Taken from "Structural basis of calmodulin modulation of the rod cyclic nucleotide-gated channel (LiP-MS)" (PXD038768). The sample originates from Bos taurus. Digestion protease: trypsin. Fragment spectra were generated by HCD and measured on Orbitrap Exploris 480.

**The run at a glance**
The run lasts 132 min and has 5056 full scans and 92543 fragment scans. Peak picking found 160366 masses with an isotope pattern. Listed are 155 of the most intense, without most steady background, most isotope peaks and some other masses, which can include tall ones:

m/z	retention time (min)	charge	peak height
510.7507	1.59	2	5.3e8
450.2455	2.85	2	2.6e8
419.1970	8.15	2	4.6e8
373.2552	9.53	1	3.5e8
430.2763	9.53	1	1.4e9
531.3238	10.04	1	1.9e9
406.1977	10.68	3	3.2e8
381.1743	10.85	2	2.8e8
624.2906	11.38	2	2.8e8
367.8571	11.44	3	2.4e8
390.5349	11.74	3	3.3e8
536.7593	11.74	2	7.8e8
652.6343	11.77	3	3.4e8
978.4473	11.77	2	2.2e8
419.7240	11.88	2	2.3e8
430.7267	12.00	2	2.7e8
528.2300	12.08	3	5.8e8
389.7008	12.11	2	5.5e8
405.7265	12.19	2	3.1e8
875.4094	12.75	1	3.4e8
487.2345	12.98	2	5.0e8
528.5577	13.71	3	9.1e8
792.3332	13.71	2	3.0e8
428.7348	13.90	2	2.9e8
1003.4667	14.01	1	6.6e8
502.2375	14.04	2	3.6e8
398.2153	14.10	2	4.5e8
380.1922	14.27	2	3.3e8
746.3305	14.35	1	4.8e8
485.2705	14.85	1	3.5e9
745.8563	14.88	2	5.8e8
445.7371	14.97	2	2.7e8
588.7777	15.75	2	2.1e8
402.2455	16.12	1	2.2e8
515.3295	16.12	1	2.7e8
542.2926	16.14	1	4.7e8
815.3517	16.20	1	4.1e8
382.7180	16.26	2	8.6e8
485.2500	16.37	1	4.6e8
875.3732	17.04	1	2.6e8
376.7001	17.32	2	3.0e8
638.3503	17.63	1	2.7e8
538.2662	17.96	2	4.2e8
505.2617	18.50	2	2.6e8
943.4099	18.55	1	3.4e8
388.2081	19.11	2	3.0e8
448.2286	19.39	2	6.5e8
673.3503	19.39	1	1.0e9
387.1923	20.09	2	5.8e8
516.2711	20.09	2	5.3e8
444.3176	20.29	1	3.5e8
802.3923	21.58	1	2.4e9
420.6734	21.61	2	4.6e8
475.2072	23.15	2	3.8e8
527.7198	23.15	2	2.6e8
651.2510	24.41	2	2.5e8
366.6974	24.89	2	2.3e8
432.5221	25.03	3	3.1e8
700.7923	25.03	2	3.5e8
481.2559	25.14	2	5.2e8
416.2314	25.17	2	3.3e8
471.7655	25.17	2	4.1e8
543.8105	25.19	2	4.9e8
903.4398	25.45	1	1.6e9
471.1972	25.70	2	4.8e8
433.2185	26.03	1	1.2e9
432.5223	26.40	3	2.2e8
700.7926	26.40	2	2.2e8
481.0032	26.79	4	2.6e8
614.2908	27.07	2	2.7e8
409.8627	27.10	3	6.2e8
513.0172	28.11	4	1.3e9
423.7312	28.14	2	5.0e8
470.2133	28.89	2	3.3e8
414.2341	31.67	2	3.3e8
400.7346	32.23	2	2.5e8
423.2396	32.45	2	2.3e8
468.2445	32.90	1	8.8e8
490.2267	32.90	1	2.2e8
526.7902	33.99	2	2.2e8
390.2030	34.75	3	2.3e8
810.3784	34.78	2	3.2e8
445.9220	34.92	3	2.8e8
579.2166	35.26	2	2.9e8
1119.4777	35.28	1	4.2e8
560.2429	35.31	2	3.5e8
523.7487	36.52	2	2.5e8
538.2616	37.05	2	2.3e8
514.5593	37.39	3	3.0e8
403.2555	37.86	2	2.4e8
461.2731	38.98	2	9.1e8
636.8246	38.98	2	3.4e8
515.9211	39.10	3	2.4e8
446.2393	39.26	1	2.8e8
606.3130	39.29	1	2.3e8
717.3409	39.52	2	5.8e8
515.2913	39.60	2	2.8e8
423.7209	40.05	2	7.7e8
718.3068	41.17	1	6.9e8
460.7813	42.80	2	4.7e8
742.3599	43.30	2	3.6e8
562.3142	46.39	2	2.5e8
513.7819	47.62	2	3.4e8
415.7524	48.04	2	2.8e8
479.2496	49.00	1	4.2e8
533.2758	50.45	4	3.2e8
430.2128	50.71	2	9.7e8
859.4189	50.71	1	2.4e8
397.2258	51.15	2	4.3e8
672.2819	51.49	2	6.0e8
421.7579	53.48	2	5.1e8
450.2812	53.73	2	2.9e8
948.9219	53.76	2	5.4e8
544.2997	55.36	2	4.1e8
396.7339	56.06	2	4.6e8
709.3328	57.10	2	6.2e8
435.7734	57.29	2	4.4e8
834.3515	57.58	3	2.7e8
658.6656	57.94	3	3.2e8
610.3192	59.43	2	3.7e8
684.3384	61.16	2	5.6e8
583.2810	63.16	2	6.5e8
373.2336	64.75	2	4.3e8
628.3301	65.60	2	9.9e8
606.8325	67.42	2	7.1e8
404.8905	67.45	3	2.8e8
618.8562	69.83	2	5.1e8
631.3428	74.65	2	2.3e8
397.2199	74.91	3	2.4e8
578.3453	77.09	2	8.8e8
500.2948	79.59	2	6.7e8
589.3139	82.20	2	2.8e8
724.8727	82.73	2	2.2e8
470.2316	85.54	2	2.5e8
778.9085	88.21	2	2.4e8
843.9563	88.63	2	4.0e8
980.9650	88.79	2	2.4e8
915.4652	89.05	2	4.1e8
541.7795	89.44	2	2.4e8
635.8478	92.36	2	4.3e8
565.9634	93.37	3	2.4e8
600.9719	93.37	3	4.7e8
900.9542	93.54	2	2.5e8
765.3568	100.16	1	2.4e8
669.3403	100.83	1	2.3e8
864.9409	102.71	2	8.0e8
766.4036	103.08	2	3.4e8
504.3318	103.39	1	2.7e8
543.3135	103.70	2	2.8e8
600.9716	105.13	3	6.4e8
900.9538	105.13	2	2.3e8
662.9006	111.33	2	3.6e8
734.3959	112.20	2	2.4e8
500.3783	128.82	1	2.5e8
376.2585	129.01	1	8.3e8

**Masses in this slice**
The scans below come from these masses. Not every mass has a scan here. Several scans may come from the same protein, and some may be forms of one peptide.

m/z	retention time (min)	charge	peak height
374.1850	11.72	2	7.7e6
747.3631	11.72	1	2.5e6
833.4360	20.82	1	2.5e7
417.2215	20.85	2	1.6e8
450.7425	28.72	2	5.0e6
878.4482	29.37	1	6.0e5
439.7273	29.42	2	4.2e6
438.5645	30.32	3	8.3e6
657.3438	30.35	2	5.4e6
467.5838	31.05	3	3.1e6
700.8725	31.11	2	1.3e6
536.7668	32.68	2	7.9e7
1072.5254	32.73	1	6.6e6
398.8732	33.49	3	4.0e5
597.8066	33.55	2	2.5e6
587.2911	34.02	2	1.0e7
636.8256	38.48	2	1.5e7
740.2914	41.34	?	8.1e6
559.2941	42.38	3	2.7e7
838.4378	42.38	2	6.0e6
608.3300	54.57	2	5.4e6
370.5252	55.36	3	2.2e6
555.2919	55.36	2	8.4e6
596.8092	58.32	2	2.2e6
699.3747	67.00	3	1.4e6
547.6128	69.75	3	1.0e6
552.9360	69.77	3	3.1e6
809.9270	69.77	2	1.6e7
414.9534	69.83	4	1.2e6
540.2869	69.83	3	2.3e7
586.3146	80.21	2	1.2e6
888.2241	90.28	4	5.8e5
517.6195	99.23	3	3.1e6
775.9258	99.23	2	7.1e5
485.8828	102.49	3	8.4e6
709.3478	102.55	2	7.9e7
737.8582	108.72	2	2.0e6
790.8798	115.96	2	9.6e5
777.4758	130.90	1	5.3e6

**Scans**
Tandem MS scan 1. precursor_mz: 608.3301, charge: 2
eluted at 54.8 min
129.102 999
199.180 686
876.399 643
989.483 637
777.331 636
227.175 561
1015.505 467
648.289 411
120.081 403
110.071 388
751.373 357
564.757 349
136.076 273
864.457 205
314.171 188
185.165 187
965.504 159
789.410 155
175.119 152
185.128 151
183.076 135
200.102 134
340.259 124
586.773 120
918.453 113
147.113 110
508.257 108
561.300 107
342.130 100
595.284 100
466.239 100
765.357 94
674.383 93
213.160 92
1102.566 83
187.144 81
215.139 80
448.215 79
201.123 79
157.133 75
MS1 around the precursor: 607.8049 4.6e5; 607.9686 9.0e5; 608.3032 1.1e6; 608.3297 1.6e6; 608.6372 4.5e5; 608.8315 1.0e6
Peptide: LIIVEGC(cam)QRQ, 0.99
Source protein: Sodium/potassium-transporting ATPase subunit alpha-1 (ATP1A1, Q08DA1) (or a close relative)
Peaks accounted for:
- 199.18: a2
- 227.18: b2
- 340.26: b3
- 648.29: y5
- 777.33: y6
- 876.40: y7
- 989.48: y8
- 1102.57: y9

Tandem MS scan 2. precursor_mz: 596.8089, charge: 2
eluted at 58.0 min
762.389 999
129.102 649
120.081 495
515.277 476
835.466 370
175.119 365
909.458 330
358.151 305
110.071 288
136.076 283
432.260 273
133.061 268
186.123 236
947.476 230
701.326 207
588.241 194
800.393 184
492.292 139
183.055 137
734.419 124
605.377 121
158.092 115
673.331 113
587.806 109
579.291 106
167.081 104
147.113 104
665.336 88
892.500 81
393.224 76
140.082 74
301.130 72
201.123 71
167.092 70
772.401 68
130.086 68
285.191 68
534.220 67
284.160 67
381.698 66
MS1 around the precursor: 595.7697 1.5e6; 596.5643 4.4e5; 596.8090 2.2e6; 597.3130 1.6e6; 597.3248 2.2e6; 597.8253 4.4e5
Peptide: YH(cam)TEIVFAR, 0.70
Source protein: Sodium/potassium-transporting ATPase subunit alpha-1 (ATP1A1, Q08DA1), if the peptide is right
Peaks accounted for:
- 110.07: immonium H
- 120.08: immonium F
- 136.08: immonium Y
- 158.09: y1-17
- 175.12: y1
- 358.15: b2
- 393.22: y3
- 492.29: y4
- 515.28: y8(2+)
- 587.81: p-18(2+)
- 588.24: b4
- 605.38: y5
- 673.33: a5
- 701.33: b5
- 734.42: y6
- 772.40: a6
- 800.39: b6
- 835.47: y7

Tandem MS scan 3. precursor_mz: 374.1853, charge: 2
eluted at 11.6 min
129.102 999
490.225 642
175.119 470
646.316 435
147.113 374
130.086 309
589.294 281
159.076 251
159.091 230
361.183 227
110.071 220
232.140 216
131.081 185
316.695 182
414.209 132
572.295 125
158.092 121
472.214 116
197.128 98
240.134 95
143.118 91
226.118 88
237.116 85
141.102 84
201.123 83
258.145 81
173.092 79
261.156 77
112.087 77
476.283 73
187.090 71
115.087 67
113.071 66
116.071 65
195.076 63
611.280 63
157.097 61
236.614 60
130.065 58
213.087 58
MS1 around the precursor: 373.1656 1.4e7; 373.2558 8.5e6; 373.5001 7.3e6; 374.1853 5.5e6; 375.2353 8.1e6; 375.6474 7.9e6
Peptide: TGVEEGR, 0.99
Source protein: Sodium/potassium-transporting ATPase subunit alpha-1 (ATP1A1, Q08DA1) (or a close relative)
Peaks accounted for:
- 112.09: immonium R-17
- 129.10: GV-28 internal
- 131.08: a2
- 157.10: GV internal
- 158.09: y1-17
- 159.08: b2
- 175.12: y1
- 232.14: y2
- 236.61: y4-18(2+)
- 240.13: b3-18
- 258.15: b3
- 361.18: y3
- 472.21: y4-18
- 490.23: y4
- 589.29: y5
- 646.32: y6

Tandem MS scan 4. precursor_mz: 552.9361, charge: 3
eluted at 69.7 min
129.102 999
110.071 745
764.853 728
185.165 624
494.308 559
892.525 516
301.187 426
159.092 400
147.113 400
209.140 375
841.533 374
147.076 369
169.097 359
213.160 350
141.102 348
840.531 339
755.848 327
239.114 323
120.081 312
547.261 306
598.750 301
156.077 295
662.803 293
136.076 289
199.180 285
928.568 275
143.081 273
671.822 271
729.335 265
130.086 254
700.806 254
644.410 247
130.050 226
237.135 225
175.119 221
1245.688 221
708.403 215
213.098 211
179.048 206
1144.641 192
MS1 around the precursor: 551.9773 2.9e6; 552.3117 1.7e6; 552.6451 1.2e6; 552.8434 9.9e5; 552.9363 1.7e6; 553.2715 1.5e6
Peptide: KADIGVAMGIAGSDVSK, carrying a calcium ion in place of two protons (+37.947 Da) at an undetermined site, 0.25 / KKTEADMEEYVWK, 0.20
Source protein: Sodium/potassium-transporting ATPase subunit alpha-1 (ATP1A1, Q08DA1), if the peptide is right
Peaks accounted for, taking the likeliest candidate:
- 129.10: y1-18
- 130.09: y1-17
- 147.11: y1
- 547.26: p-17(3+)
- 662.80: b14(2+)
- 671.82: y14(2+)
- 729.34: y15(2+)
- 755.85: b16(2+)
- 764.85: y16(2+)

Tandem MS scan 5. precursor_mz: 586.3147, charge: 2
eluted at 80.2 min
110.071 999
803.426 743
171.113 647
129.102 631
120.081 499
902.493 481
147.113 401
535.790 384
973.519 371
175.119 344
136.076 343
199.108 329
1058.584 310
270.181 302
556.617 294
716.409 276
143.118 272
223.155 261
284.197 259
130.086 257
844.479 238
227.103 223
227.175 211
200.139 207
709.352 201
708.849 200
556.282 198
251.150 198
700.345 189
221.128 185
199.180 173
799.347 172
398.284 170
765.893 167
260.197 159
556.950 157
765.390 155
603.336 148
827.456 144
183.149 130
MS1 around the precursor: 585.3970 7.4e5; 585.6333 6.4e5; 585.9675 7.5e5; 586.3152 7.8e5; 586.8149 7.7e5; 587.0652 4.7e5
Peptide: TPEQLDDILK, 0.99
Source protein: Sodium/potassium-transporting ATPase subunit alpha-1 (ATP1A1, Q08DA1)
Peaks accounted for:
- 129.10: y1-18
- 130.09: y1-17
- 147.11: y1
- 171.11: a2
- 199.11: b2
- 260.20: y2
- 535.79: y9(2+)
- 603.34: y5
- 799.35: b7
- 827.46: y7-17
- 844.48: y7
- 973.52: y8

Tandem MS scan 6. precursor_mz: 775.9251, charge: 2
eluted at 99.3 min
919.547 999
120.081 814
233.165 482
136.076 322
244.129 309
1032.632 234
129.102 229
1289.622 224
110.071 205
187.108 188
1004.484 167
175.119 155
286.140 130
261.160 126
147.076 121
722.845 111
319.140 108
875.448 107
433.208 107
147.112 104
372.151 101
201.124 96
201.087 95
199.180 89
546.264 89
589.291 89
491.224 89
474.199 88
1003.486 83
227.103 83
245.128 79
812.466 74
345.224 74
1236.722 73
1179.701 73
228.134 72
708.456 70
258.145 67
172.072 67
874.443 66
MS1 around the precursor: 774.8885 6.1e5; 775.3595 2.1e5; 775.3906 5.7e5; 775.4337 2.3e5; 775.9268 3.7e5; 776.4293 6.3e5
Peptide: AENGFLPNHLLGIR, 0.99
Source protein: Sodium/potassium-transporting ATPase subunit alpha-1 (ATP1A1, Q08DA1)
Peaks accounted for:
- 110.07: immonium H
- 120.08: immonium F
- 172.07: NG internal
- 175.12: y1
- 201.09: b2
- 233.17: FL-28 internal
- 261.16: FL internal
- 319.14: NGF internal
- 345.22: y3
- 372.15: b4
- 708.46: y6
- 919.55: y8
- 1032.63: y9
- 1179.70: y10
- 1236.72: y11

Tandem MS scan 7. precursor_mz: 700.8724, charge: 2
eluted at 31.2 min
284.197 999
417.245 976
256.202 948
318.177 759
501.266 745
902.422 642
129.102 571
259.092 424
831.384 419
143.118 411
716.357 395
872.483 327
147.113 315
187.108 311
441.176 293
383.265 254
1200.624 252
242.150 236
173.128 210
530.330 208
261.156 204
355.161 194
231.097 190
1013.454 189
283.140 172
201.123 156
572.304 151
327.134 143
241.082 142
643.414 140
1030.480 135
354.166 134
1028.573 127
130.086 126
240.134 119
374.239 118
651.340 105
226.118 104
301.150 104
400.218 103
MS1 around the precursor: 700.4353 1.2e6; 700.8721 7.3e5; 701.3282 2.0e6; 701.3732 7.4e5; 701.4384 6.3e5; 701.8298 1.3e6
Peptide: VTGDGVNDSPALKK, 0.99
Source protein: Sodium/potassium-transporting ATPase subunit alpha-1 (ATP1A1, Q08DA1) (or a close relative)
Peaks accounted for:
- 129.10: y1-18
- 130.09: y1-17
- 147.11: y1
- 173.13: a2
- 201.12: b2
- 240.13: b3-18
- 355.16: b4-18
- 572.30: y11(2+)
- 643.41: y6
- 651.34: y13(2+)
- 872.48: y8
- 1013.45: b11
- 1028.57: y10
- 1200.62: y12

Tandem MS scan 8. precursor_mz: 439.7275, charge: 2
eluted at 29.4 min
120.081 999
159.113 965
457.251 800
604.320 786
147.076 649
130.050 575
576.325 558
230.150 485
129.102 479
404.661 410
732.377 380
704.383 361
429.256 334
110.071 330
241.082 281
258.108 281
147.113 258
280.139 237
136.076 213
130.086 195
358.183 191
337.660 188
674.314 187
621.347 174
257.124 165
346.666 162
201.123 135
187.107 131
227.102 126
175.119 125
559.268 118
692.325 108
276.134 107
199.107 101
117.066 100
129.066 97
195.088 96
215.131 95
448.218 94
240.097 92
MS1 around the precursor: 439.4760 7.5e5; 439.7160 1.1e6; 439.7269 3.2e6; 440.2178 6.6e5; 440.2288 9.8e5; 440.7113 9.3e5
Peptide: RNSVFQQ, 0.95
Source protein: Sodium/potassium-transporting ATPase subunit alpha-1 (ATP1A1, Q08DA1) (or a close relative)
Peaks accounted for:
- 120.08: immonium F
- 129.07: y1-18
- 130.05: y1-17
- 147.08: y1
- 257.12: y2-18
- 258.11: y2-17
- 358.18: b3
- 429.26: a4
- 448.22: NSVF internal
- 457.25: b4
- 576.33: a5
- 604.32: b5
- 704.38: a6
- 732.38: b6

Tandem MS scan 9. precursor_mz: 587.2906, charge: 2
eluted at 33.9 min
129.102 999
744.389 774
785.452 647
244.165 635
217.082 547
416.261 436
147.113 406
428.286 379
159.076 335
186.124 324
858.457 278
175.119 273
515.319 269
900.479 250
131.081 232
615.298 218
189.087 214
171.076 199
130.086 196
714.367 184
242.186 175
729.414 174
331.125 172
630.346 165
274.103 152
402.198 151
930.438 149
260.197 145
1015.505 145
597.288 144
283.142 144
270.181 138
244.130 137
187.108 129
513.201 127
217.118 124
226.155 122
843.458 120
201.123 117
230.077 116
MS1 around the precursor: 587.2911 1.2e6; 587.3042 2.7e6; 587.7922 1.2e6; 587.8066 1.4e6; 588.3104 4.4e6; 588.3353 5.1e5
Peptide: TGDGVNDSPALK, 0.99
Source protein: Sodium/potassium-transporting ATPase subunit alpha-1 (ATP1A1, Q08DA1) (or a close relative)
Peaks accounted for:
- 129.10: y1-18
- 130.09: y1-17
- 131.08: a2
- 147.11: y1
- 159.08: b2
- 230.08: GDG internal
- 242.19: y2-18
- 260.20: y2
- 274.10: b3
- 331.13: b4
- 428.29: y4
- 515.32: y5
- 630.35: y6
- 744.39: y7
- 843.46: y8
- 900.48: y9
- 1015.51: y10

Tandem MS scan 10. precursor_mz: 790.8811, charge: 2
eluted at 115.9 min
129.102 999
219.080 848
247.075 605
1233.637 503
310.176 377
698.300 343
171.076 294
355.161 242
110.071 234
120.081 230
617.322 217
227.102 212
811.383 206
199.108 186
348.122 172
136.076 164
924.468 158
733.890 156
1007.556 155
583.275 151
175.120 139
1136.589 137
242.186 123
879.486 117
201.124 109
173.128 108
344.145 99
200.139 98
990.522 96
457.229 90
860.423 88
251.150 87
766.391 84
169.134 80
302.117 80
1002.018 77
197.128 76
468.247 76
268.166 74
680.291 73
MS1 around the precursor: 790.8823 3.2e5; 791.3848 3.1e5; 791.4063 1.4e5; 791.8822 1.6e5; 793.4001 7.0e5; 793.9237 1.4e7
Peptide: DMTPEQLDDILKY, 0.99
Source protein: Sodium/potassium-transporting ATPase subunit alpha-1 (ATP1A1, Q08DA1)
Peaks accounted for:
- 136.08: immonium Y
- 199.11: TP internal
- 219.08: a2
- 227.10: PE internal
- 242.19: LK internal
- 247.08: b2
- 310.18: y2
- 344.15: LDD internal
- 348.12: b3
- 355.16: PEQ internal
- 457.23: LDDI internal
- 468.25: PEQL internal
- 583.28: PEQLD internal
- 617.32: y10(2+)
- 698.30: PEQLDD internal
- 766.39: y6
- 879.49: y7
- 990.52: y8-17
- 1136.59: y9
- 1233.64: y10

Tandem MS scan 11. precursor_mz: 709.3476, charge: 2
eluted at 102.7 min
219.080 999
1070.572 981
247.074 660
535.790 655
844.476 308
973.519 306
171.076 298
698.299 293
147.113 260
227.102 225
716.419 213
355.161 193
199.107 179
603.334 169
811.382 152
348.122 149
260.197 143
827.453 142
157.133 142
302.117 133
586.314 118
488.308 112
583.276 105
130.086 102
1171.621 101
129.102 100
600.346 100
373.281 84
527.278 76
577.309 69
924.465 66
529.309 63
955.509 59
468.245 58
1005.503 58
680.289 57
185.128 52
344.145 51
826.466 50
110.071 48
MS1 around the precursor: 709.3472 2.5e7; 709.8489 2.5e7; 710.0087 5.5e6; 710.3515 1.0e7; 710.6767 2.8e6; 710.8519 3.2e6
Against scan 10, this peptide measures about 163.07 Da lighter. Shared peaks include that scan's b2 and b3. Moved by the same mass: that scan's y2 to 147.11 (y1 here), y6 to 603.33 (y5 here), y7 to 716.42 (y6 here), y9 to 973.52 (y8 here), y10 to 1070.57 (y9 here).
Peptide: DMTPEQLDDILK, 0.99
Source protein: Sodium/potassium-transporting ATPase subunit alpha-1 (ATP1A1, Q08DA1)
Peaks accounted for:
- 129.10: y1-18
- 130.09: y1-17
- 147.11: y1
- 199.11: TP internal
- 219.08: a2
- 227.10: PE internal
- 247.07: b2
- 260.20: y2
- 344.15: LDD internal
- 348.12: b3
- 355.16: PEQ internal
- 373.28: y3
- 468.25: PEQL internal
- 488.31: y4
- 527.28: y9-17(2+)
- 535.79: y9(2+)
- 577.31: y10-18(2+)
- 583.28: PEQLD internal
- 586.31: y10(2+)
- 603.33: y5
- 698.30: PEQLDD internal
- 716.42: y6
- 826.47: y7-18
- 827.45: y7-17
- 844.48: y7
- 955.51: y8-18
- 973.52: y8
- 1070.57: y9
- 1171.62: y10

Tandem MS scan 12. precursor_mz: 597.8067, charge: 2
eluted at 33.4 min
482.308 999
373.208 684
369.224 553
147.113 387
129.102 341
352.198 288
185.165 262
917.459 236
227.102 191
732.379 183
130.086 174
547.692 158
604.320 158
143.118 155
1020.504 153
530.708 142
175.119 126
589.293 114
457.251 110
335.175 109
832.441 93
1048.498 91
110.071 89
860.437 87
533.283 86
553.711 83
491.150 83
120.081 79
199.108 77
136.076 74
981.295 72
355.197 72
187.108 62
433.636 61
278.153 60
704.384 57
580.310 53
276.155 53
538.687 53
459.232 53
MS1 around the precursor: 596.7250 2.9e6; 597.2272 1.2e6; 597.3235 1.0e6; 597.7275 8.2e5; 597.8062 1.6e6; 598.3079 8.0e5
Relative to scan 8, this peptide measures about 316.16 Da heavier. Recurring here: that scan's b4, b5 and b6.
Peptide: RNSVFQQGMK, 0.99
Source protein: Sodium/potassium-transporting ATPase subunit alpha-1 (ATP1A1, Q08DA1) (or a close relative)
Peaks accounted for:
- 120.08: immonium F
- 129.10: y1-18
- 130.09: y1-17
- 147.11: y1
- 278.15: y2
- 335.18: y3
- 457.25: b4
- 459.23: b8(2+)
- 589.29: p-17(2+)
- 604.32: b5
- 704.38: a6
- 732.38: b6
- 832.44: a7
- 860.44: b7
- 917.46: b8
- 1020.50: a9
- 1048.50: b9

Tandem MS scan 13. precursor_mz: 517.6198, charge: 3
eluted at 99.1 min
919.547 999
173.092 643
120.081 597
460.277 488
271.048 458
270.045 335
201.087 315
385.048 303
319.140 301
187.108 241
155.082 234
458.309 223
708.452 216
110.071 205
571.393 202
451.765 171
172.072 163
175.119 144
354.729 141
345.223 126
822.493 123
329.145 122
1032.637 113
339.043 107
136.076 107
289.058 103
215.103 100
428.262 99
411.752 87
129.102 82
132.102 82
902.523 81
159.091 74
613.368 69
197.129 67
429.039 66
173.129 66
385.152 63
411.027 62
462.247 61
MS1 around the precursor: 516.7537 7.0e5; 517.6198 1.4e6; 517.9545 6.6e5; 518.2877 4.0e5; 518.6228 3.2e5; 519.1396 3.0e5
Same neutral mass as scan 6, at another charge and at about the same time. The peaks in common include that scan's b2, y1, y3, y6, y8 and y9.
Peptide: AENGFLPNHLLGIR, 0.99
Source protein: Sodium/potassium-transporting ATPase subunit alpha-1 (ATP1A1, Q08DA1)
Peaks accounted for:
- 110.07: immonium H
- 120.08: immonium F
- 172.07: NG internal
- 173.09: a2
- 175.12: y1
- 201.09: b2
- 319.14: NGF internal
- 345.22: y3
- 354.73: y6(2+)
- 411.75: y7(2+)
- 451.77: y8-17(2+)
- 458.31: y4
- 460.28: y8(2+)
- 462.25: LPNH internal
- 571.39: y5
- 708.45: y6
- 822.49: y7
- 902.52: y8-17
- 919.55: y8
- 1032.64: y9

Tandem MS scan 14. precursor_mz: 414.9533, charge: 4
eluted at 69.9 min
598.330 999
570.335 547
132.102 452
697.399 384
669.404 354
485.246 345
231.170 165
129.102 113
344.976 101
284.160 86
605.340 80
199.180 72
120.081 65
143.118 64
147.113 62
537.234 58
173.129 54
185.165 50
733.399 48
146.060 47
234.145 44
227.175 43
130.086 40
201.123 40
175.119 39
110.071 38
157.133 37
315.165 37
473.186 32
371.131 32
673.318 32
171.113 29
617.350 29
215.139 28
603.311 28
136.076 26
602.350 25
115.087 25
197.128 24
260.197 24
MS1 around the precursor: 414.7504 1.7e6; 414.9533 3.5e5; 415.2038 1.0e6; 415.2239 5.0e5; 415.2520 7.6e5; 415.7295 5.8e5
Peptide: unknown

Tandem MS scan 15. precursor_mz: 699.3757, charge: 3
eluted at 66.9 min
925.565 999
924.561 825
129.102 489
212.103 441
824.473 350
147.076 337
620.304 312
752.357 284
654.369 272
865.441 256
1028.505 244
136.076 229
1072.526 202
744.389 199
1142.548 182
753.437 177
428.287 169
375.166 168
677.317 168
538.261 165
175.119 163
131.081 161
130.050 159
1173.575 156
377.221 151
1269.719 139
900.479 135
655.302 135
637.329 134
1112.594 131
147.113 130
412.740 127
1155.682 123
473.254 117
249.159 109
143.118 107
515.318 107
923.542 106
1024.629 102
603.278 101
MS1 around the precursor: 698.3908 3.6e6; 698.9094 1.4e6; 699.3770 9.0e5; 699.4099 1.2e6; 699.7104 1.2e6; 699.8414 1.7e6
Relative to scan 9, the neutral mass is about 922.54 Da heavier. Recurring here: scan 9's y1, y4, y5, y7 and y9.
Peptide: QRQGAIVAVTGDGVNDSPALK, 0.99
Source protein: Sodium/potassium-transporting ATPase subunit alpha-1 (ATP1A1, Q08DA1) (or a close relative)
Peaks accounted for:
- 129.10: y1-18
- 147.11: y1
- 249.16: y5-18(2+)
- 377.22: b7(2+)
- 412.74: b8(2+)
- 428.29: y4
- 515.32: y5
- 654.37: b6
- 744.39: y7
- 753.44: b7
- 824.47: b8
- 900.48: y9
- 923.54: b9
- 1072.53: y11
- 1173.58: y12

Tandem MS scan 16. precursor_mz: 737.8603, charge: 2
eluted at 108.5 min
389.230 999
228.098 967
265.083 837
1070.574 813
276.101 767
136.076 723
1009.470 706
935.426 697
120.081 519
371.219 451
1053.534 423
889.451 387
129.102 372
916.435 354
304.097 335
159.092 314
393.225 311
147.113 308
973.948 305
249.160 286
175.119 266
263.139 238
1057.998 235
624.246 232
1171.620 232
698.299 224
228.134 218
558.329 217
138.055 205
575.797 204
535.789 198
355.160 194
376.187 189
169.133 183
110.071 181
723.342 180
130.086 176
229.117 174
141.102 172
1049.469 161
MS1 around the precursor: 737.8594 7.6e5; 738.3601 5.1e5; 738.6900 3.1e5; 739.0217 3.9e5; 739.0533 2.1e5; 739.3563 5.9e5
Peptide: D(cam)MTPEQLDDILK, 0.20 / (cam)-DMTPEQLDDILK, 0.15 / DM(cam)TPEQLDDILK, 0.05
Source protein: Sodium/potassium-transporting ATPase subunit alpha-1 (ATP1A1, Q08DA1), if the peptide is right
Peaks accounted for, taking the likeliest candidate:
- 129.10: y1-18
- 130.09: y1-17
- 147.11: y1
- 276.10: a2
- 304.10: b2
- 355.16: PEQ internal
- 535.79: y9(2+)
- 698.30: PEQLDD internal
- 1053.53: y9-17
- 1070.57: y9
- 1171.62: y10

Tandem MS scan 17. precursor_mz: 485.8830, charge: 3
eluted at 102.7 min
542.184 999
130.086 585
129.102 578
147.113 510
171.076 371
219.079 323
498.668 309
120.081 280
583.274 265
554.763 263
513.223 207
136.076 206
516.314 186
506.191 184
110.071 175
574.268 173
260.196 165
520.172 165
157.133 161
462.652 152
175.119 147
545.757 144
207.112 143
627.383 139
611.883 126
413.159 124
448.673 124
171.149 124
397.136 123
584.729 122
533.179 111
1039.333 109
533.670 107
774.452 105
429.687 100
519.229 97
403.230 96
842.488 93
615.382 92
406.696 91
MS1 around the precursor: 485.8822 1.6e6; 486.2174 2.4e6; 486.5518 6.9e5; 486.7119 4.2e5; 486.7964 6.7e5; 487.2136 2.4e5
Peptide: DMTPEQLDDILK + a calcium ion in place of two protons (+37.947 Da) (site open), 0.40
Source protein: Sodium/potassium-transporting ATPase subunit alpha-1 (ATP1A1, Q08DA1), if the peptide is right
Peaks accounted for:
- 129.10: y1-18
- 130.09: y1-17
- 147.11: y1
- 219.08: a2
- 260.20: y2
- 506.19: PE(ca)QL internal
- 545.76: y9-18(2+)
- 554.76: y9(2+)

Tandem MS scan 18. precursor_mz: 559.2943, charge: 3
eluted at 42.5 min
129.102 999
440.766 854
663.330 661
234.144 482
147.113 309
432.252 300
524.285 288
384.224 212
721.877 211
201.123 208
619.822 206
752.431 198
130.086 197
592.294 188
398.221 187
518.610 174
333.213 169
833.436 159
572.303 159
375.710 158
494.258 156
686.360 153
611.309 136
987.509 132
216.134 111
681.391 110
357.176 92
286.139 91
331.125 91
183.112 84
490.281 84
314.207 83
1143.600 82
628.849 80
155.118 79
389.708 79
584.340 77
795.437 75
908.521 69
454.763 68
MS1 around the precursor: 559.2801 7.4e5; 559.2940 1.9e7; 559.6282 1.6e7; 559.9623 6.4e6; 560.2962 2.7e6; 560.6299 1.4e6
Peptide: KADIGVAM(cam)GIAGSDVSK, 0.35
Source protein: Sodium/potassium-transporting ATPase subunit alpha-1 (ATP1A1, Q08DA1), if the peptide is right
Peaks accounted for:
- 129.10: y1-18
- 130.09: y1-17
- 147.11: y1
- 183.11: b2-17
- 216.13: y2-18
- 234.14: y2
- 286.14: DIG internal
- 331.13: AGSD internal
- 333.21: y3
- 357.18: ADIG internal
- 584.34: b6
- 592.29: y6
- 663.33: y7
- 833.44: y9

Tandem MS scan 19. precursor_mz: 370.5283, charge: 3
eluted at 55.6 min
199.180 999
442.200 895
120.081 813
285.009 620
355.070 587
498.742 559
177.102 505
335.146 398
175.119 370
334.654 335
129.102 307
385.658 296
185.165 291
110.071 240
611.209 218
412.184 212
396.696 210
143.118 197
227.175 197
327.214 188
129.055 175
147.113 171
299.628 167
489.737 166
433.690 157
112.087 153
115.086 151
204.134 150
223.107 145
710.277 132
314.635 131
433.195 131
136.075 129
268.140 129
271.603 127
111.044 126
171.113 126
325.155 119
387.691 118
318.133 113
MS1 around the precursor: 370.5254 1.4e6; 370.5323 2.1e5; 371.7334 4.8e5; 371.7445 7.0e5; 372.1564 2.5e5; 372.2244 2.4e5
Peptide: LIIVEGC(cam)QR and a sodium ion in place of a proton (+21.982 Da), position not fixed by the fragments, 0.75
Source protein: Sodium/potassium-transporting ATPase subunit alpha-1 (ATP1A1, Q08DA1) (or a close relative), if the peptide is right
Peaks accounted for:
- 112.09: immonium R-17
- 175.12: y1
- 199.18: a2
- 227.18: b2
- 385.66: y6(2+)
- 433.20: y7-18(2+)
- 433.69: y7-17(2+)
- 442.20: y7(2+)
- 489.74: y8-18(2+)
- 498.74: y8(2+)

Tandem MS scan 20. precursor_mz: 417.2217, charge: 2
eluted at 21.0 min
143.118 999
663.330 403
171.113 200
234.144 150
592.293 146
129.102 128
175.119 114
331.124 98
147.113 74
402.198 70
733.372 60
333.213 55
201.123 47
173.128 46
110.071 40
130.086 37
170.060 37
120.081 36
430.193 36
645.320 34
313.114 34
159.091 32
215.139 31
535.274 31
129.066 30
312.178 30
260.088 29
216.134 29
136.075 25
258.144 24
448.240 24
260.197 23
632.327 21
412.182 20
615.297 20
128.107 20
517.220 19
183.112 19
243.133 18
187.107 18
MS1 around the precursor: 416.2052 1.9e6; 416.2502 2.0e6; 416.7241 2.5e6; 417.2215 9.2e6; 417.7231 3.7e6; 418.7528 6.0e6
Peptide: GIAGSDVSK, 0.99
Source protein: Sodium/potassium-transporting ATPase subunit alpha-1 (ATP1A1, Q08DA1) (or a close relative)
Peaks accounted for:
- 129.07: AG internal
- 129.10: y1-18
- 130.09: y1-17
- 143.12: a2
- 147.11: y1
- 171.11: b2
- 187.11: VS internal
- 216.13: y2-18
- 234.14: y2
- 260.09: GSD internal
- 331.12: AGSD internal
- 333.21: y3
- 448.24: y4
- 535.27: y5
- 592.29: y6
- 645.32: y7-18
- 663.33: y7

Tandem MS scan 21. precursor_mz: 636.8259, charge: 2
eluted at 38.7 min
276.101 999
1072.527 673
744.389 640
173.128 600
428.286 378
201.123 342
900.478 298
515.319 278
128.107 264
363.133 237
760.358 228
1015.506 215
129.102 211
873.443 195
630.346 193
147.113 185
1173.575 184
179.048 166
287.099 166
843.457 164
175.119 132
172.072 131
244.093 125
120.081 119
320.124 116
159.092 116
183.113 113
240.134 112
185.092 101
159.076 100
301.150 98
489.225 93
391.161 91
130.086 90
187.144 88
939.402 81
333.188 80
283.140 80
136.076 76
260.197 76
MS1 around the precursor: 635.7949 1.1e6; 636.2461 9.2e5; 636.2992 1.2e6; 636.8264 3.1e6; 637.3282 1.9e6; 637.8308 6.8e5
Compared with scan 9, the neutral mass is about 99.07 Da heavier. Shared peaks include scan 9's y2, y4, y5, y6, y7, y8, y9 and y10.
Peptide: VTGDGVNDSPALK, 0.99
Source protein: Sodium/potassium-transporting ATPase subunit alpha-1 (ATP1A1, Q08DA1) (or a close relative)
Peaks accounted for:
- 129.10: y1-18
- 130.09: y1-17
- 147.11: y1
- 159.08: TG internal
- 173.13: a2
- 183.11: b2-18
- 185.09: SP internal
- 201.12: b2
- 240.13: b3-18
- 260.20: y2
- 428.29: y4
- 515.32: y5
- 630.35: y6
- 744.39: y7
- 843.46: y8
- 900.48: y9
- 1015.51: y10
- 1072.53: y11
- 1173.58: y12

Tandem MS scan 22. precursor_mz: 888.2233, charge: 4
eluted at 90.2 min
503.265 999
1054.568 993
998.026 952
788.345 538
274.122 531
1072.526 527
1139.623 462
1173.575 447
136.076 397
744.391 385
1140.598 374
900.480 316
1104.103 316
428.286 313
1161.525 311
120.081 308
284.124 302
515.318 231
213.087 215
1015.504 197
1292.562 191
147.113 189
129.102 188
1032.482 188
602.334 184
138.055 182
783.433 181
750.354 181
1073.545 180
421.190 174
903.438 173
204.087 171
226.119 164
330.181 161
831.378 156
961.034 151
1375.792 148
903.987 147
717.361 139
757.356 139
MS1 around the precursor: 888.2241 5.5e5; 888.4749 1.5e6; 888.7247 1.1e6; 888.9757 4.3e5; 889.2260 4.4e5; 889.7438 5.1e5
Compared with scan 15, the neutral mass is about 1453.76 Da heavier. Shared peaks include scan 15's y1, y4, y5, y7, y9, y11 and y12. Shifted by that mass, divided by the ion's charge: scan 15's b7(2+) to 1104.10 (b20(2+) here), b8(2+) to 1139.62 (b21(2+) here).
Peptide: TSPQQKLIIVEGC(cam)QRQGAIVAVTGDGVNDSPALK, 0.90
Source protein: Sodium/potassium-transporting ATPase subunit alpha-1 (ATP1A1, Q08DA1) (or a close relative)
Peaks accounted for:
- 129.10: y1-18
- 147.11: y1
- 226.12: PQ internal
- 428.29: y4
- 515.32: y5
- 744.39: y7
- 783.43: b7
- 900.48: y9
- 998.03: b18(2+)
- 1015.50: y10
- 1054.57: b19(2+)
- 1072.53: y11
- 1104.10: b20(2+)
- 1139.62: b21(2+)
- 1173.58: y12

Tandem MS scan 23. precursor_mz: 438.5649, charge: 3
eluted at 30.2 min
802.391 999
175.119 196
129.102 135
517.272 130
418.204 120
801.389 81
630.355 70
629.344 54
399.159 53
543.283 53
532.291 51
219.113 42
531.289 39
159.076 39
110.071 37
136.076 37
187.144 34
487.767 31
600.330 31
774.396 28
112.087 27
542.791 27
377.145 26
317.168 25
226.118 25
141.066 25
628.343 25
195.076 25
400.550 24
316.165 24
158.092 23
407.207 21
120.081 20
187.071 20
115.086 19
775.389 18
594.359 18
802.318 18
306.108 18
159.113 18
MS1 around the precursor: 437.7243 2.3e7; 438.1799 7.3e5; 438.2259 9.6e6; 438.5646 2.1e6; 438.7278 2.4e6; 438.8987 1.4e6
Peptide: NPQTDKLVNER, 0.99
Source protein: Sodium/potassium-transporting ATPase subunit alpha-1 (ATP1A1, Q08DA1) (or a close relative)
Peaks accounted for:
- 112.09: immonium R-17
- 158.09: y1-17
- 175.12: y1
- 195.08: b2-17
- 400.55: y10(3+)
- 418.20: y3
- 487.77: y8(2+)
- 517.27: y4
- 542.79: y9-18(2+)
- 543.28: y9-17(2+)
- 630.36: y5

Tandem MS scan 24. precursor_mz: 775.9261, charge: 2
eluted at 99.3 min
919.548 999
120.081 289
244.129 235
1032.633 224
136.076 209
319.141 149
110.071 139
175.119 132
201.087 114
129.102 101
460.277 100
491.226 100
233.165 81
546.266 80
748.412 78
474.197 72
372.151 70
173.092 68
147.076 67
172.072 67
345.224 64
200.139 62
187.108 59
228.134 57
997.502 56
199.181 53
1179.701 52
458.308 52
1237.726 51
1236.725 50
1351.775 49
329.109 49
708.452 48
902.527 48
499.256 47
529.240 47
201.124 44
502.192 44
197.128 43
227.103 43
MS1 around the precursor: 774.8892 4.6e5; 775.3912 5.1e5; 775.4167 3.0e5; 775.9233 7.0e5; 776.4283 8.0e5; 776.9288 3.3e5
Same neutral mass as scan 13, at another charge and at about the same time. Recurring here: that scan's b2, y1, y3, y4, y6, y8, y8(2+) and y9.
Peptide: AENGFLPNHLLGIR, 0.99
Source protein: Sodium/potassium-transporting ATPase subunit alpha-1 (ATP1A1, Q08DA1)
Peaks accounted for:
- 110.07: immonium H
- 120.08: immonium F
- 172.07: NG internal
- 173.09: a2
- 175.12: y1
- 201.09: b2
- 319.14: NGF internal
- 345.22: y3
- 372.15: b4
- 458.31: y4
- 460.28: y8(2+)
- 502.19: b5-17
- 708.45: y6
- 902.53: y8-17
- 919.55: y8
- 1032.63: y9
- 1179.70: y10
- 1236.73: y11
- 1237.73: y11 isotope

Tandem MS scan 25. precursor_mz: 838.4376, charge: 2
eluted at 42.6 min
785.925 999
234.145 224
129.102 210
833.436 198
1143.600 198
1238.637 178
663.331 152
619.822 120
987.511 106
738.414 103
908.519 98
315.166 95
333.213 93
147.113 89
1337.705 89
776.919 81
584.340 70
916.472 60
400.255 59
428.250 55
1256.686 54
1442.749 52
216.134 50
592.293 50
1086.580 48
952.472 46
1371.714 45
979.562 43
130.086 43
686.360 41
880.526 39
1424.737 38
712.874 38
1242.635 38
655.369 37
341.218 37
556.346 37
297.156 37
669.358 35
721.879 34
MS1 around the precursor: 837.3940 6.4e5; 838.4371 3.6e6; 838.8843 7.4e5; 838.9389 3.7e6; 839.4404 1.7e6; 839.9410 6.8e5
Peptide: unidentified

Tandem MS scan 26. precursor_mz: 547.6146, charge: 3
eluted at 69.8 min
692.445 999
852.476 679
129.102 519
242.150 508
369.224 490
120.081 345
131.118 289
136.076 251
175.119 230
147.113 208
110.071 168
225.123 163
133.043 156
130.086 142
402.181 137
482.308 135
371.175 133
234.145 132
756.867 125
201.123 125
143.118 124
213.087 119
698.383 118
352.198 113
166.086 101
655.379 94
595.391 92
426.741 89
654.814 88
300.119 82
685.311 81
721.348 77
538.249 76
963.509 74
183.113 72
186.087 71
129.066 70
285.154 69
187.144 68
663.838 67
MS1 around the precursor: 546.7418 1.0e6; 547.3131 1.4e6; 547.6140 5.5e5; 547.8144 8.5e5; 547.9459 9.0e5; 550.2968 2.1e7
Peptide: KADIGVAMGIAGSDVSK, carrying a sodium ion in place of a proton (+21.982 Da) at an undetermined site, 0.40
Source protein: Sodium/potassium-transporting ATPase subunit alpha-1 (ATP1A1, Q08DA1), if the peptide is right
Peaks accounted for:
- 129.10: y1-18
- 130.09: y1-17
- 147.11: y1
- 183.11: b2-17
- 234.15: y2
- 654.81: b14(2+)
- 655.38: b7
- 663.84: y14(2+)
- 685.31: y7
- 721.35: y15(2+)
- 756.87: y16(2+)

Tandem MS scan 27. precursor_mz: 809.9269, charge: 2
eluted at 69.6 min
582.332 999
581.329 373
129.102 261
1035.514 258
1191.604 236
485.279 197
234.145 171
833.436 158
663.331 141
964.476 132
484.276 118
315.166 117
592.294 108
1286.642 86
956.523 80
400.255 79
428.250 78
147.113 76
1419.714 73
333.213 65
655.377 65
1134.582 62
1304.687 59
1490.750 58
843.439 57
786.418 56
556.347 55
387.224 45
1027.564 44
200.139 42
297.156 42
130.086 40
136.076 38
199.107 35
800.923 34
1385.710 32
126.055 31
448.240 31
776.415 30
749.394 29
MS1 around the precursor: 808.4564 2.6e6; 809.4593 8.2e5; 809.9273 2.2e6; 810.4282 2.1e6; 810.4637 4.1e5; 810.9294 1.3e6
Compared with scan 20, this peptide measures about 785.41 Da heavier. Shared peaks include that scan's y1, y2, y3, y4, y6 and y7. Shifted by that mass: that scan's b2 to 956.52 (b10 here).
Peptide: KADIGVAMGIAGSDVSK, 0.99
Source protein: Sodium/potassium-transporting ATPase subunit alpha-1 (ATP1A1, Q08DA1)
Peaks accounted for:
- 129.10: y1-18
- 130.09: y1-17
- 147.11: y1
- 200.14: b2
- 234.15: y2
- 297.16: b3-18
- 315.17: b3
- 333.21: y3
- 400.26: a4
- 428.25: b4
- 448.24: y4
- 592.29: y6
- 655.38: b7
- 663.33: y7
- 776.42: y8
- 786.42: b8
- 800.92: p-18(2+)
- 833.44: y9
- 843.44: b9
- 956.52: b10
- 964.48: y10
- 1027.56: b11
- 1035.51: y11
- 1134.58: y12
- 1191.60: y13
- 1286.64: b14
- 1304.69: y14
- 1385.71: b15
- 1419.71: y15
- 1490.75: y16

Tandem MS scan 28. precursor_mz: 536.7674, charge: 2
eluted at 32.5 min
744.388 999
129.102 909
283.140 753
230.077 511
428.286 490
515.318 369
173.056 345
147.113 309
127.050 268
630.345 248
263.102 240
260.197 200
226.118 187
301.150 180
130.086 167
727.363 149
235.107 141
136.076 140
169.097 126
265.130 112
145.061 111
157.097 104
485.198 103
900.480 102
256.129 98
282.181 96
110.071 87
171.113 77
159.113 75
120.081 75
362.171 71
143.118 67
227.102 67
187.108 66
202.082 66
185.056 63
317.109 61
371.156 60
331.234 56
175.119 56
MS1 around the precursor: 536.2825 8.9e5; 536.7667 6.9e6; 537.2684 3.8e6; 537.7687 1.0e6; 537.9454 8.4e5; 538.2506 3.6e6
Against scan 9, the neutral mass is about 101.05 Da lighter. Recurring here: that scan's y1, y2, y4, y5, y6, y7 and y9. Moved by the same mass: scan 9's b3 to 173.06 (b2 here), b4 to 230.08 (b3 here).
Peptide: GDGVNDSPALK, 0.99
Source protein: Sodium/potassium-transporting ATPase subunit alpha-1 (ATP1A1, Q08DA1) (or a close relative)
Peaks accounted for:
- 129.10: y1-18
- 130.09: y1-17
- 145.06: a2
- 147.11: y1
- 157.10: GV internal
- 169.10: PA internal
- 173.06: b2
- 202.08: a3
- 230.08: b3
- 256.13: SPA internal
- 260.20: y2
- 282.18: PAL internal
- 317.11: NDS internal
- 331.23: y3
- 371.16: DSPA internal
- 428.29: y4
- 515.32: y5
- 630.35: y6
- 727.36: y7-17
- 744.39: y7
- 900.48: y9

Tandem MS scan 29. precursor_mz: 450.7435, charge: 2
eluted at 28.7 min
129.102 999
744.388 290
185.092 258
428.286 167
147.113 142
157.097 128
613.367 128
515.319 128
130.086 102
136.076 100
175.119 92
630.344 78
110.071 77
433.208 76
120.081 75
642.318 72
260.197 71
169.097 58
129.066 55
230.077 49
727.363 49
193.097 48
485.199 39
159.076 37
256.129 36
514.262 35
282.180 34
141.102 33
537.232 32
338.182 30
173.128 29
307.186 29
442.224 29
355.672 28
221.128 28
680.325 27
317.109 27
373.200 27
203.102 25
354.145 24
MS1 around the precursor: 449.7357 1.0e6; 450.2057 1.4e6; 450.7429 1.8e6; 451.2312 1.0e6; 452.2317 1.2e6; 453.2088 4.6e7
Compared with scan 28, the neutral mass is about 172.05 Da lighter. The peaks in common include scan 28's y1, y2, y4, y5, y6 and y7.
Peptide: GVNDSPALK, 0.99
Source protein: Sodium/potassium-transporting ATPase subunit alpha-1 (ATP1A1, Q08DA1) (or a close relative)
Peaks accounted for:
- 129.10: a2
- 130.09: y1-17
- 141.10: PA-28 internal
- 147.11: y1
- 157.10: b2
- 169.10: PA internal
- 185.09: SP internal
- 230.08: ND internal
- 256.13: SPA internal
- 260.20: y2
- 282.18: PAL internal
- 317.11: NDS internal
- 428.29: y4
- 442.22: p-17(2+)
- 515.32: y5
- 630.34: y6
- 727.36: y7-17
- 744.39: y7

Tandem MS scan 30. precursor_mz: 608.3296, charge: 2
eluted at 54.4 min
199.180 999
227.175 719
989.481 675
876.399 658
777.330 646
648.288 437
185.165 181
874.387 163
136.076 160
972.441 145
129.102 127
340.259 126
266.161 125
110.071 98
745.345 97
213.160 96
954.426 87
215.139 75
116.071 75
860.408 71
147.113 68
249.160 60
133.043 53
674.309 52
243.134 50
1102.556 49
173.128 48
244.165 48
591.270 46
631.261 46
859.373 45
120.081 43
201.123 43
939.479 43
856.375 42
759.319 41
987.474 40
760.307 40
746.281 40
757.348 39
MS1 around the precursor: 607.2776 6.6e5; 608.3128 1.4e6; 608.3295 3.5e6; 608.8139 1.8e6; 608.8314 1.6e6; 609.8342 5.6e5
The same precursor as scan 1 and at about the same time. The peaks in common include scan 1's b2, b3, y5, y6, y7, y8 and y9.
Peptide: LIIVEGC(cam)QRQ, 0.99
Source protein: Sodium/potassium-transporting ATPase subunit alpha-1 (ATP1A1, Q08DA1) (or a close relative)
Peaks accounted for:
- 133.04: immonium C(cam)
- 185.17: IV-28 internal
- 199.18: a2
- 213.16: IV internal
- 227.18: b2
- 340.26: b3
- 591.27: y4
- 631.26: y5-17
- 648.29: y5
- 759.32: y6-18
- 760.31: y6-17
- 777.33: y6
- 859.37: y7-17
- 876.40: y7
- 989.48: y8
- 1102.56: y9

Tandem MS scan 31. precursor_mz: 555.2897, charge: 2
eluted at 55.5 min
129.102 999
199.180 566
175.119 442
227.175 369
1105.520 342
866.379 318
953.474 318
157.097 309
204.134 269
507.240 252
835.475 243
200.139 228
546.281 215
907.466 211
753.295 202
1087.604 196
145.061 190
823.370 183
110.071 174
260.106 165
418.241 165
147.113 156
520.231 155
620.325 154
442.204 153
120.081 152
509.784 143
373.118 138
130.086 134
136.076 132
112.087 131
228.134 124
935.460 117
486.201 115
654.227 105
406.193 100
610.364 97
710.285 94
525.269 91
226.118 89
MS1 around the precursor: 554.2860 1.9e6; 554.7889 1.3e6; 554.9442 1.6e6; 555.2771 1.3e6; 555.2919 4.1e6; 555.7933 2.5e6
Peptide: no reliable match

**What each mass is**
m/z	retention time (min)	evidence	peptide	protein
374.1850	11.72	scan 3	TGVEEGR	ATP1A1 (or a close relative)
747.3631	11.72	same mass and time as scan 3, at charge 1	TGVEEGR	ATP1A1 (or a close relative)
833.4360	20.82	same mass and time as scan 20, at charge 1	GIAGSDVSK	ATP1A1 (or a close relative)
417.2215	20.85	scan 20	GIAGSDVSK	ATP1A1 (or a close relative)
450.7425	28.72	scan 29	GVNDSPALK	ATP1A1 (or a close relative)
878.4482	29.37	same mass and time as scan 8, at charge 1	RNSVFQQ	ATP1A1 (or a close relative)
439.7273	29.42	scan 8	RNSVFQQ	ATP1A1 (or a close relative)
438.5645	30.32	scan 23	NPQTDKLVNER	ATP1A1 (or a close relative)
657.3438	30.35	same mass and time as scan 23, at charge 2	NPQTDKLVNER	ATP1A1 (or a close relative)
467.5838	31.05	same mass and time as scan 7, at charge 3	VTGDGVNDSPALKK	ATP1A1 (or a close relative)
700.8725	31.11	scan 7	VTGDGVNDSPALKK	ATP1A1 (or a close relative)
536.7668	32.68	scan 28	GDGVNDSPALK	ATP1A1 (or a close relative)
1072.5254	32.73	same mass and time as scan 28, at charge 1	GDGVNDSPALK	ATP1A1 (or a close relative)
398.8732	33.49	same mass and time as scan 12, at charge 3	RNSVFQQGMK	ATP1A1 (or a close relative)
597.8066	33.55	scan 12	RNSVFQQGMK	ATP1A1 (or a close relative)
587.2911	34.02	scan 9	TGDGVNDSPALK	ATP1A1 (or a close relative)
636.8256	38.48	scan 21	VTGDGVNDSPALK	ATP1A1 (or a close relative)
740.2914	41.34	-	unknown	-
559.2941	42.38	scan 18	KADIGVAM(cam)GIAGSDVSK (only a guess)	ATP1A1, if the peptide is right
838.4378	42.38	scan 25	unknown	-
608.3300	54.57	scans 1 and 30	LIIVEGC(cam)QRQ	ATP1A1 (or a close relative)
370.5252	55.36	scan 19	LIIVEGC(cam)QR and a sodium ion in place of a proton (+21.982 Da), position not fixed by the fragments (uncertain)	ATP1A1 (or a close relative), if the peptide is right
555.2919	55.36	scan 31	unknown	-
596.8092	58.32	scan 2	YH(cam)TEIVFAR (uncertain)	ATP1A1, if the peptide is right
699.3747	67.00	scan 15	QRQGAIVAVTGDGVNDSPALK	ATP1A1 (or a close relative)
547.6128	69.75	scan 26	KADIGVAMGIAGSDVSK with a sodium ion in place of a proton (+21.982 Da) (unlocalised) (only a guess)	ATP1A1, if the peptide is right
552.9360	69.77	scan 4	KADIGVAMGIAGSDVSK with a calcium ion in place of two protons (+37.947 Da) (unlocalised) (only a guess)	ATP1A1, if the peptide is right
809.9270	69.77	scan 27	KADIGVAMGIAGSDVSK	ATP1A1
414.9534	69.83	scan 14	unknown	-
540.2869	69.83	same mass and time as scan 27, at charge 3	KADIGVAMGIAGSDVSK	ATP1A1
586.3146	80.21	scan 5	TPEQLDDILK	ATP1A1
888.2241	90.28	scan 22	TSPQQKLIIVEGC(cam)QRQGAIVAVTGDGVNDSPALK	ATP1A1 (or a close relative)
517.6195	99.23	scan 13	AENGFLPNHLLGIR	ATP1A1
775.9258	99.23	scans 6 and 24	AENGFLPNHLLGIR	ATP1A1
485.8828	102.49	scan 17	DMTPEQLDDILK with a calcium ion in place of two protons (+37.947 Da) (unlocalised) (only a guess)	ATP1A1, if the peptide is right
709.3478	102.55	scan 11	DMTPEQLDDILK	ATP1A1
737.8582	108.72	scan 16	D(cam)MTPEQLDDILK (only a guess)	ATP1A1, if the peptide is right
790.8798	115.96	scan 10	DMTPEQLDDILKY	ATP1A1
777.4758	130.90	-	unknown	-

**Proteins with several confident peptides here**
- Scans 1, 3, 5, 6, 7, 8, 9, 10, 11, 12, 13, 15, 20, 21, 22, 23, 24, 27, 28, 29 and 30: 18 peptides of Sodium/potassium-transporting ATPase subunit alpha-1 (ATP1A1, Q08DA1). These scans cover residues 670-682, 691-741, 758-764, 836-846, 872-885 and 939-948 of its 1021 residues. 13 of the peptides could also come from a close relative. Scans 2, 4, 16, 17, 18, 19 and 26 may belong here too.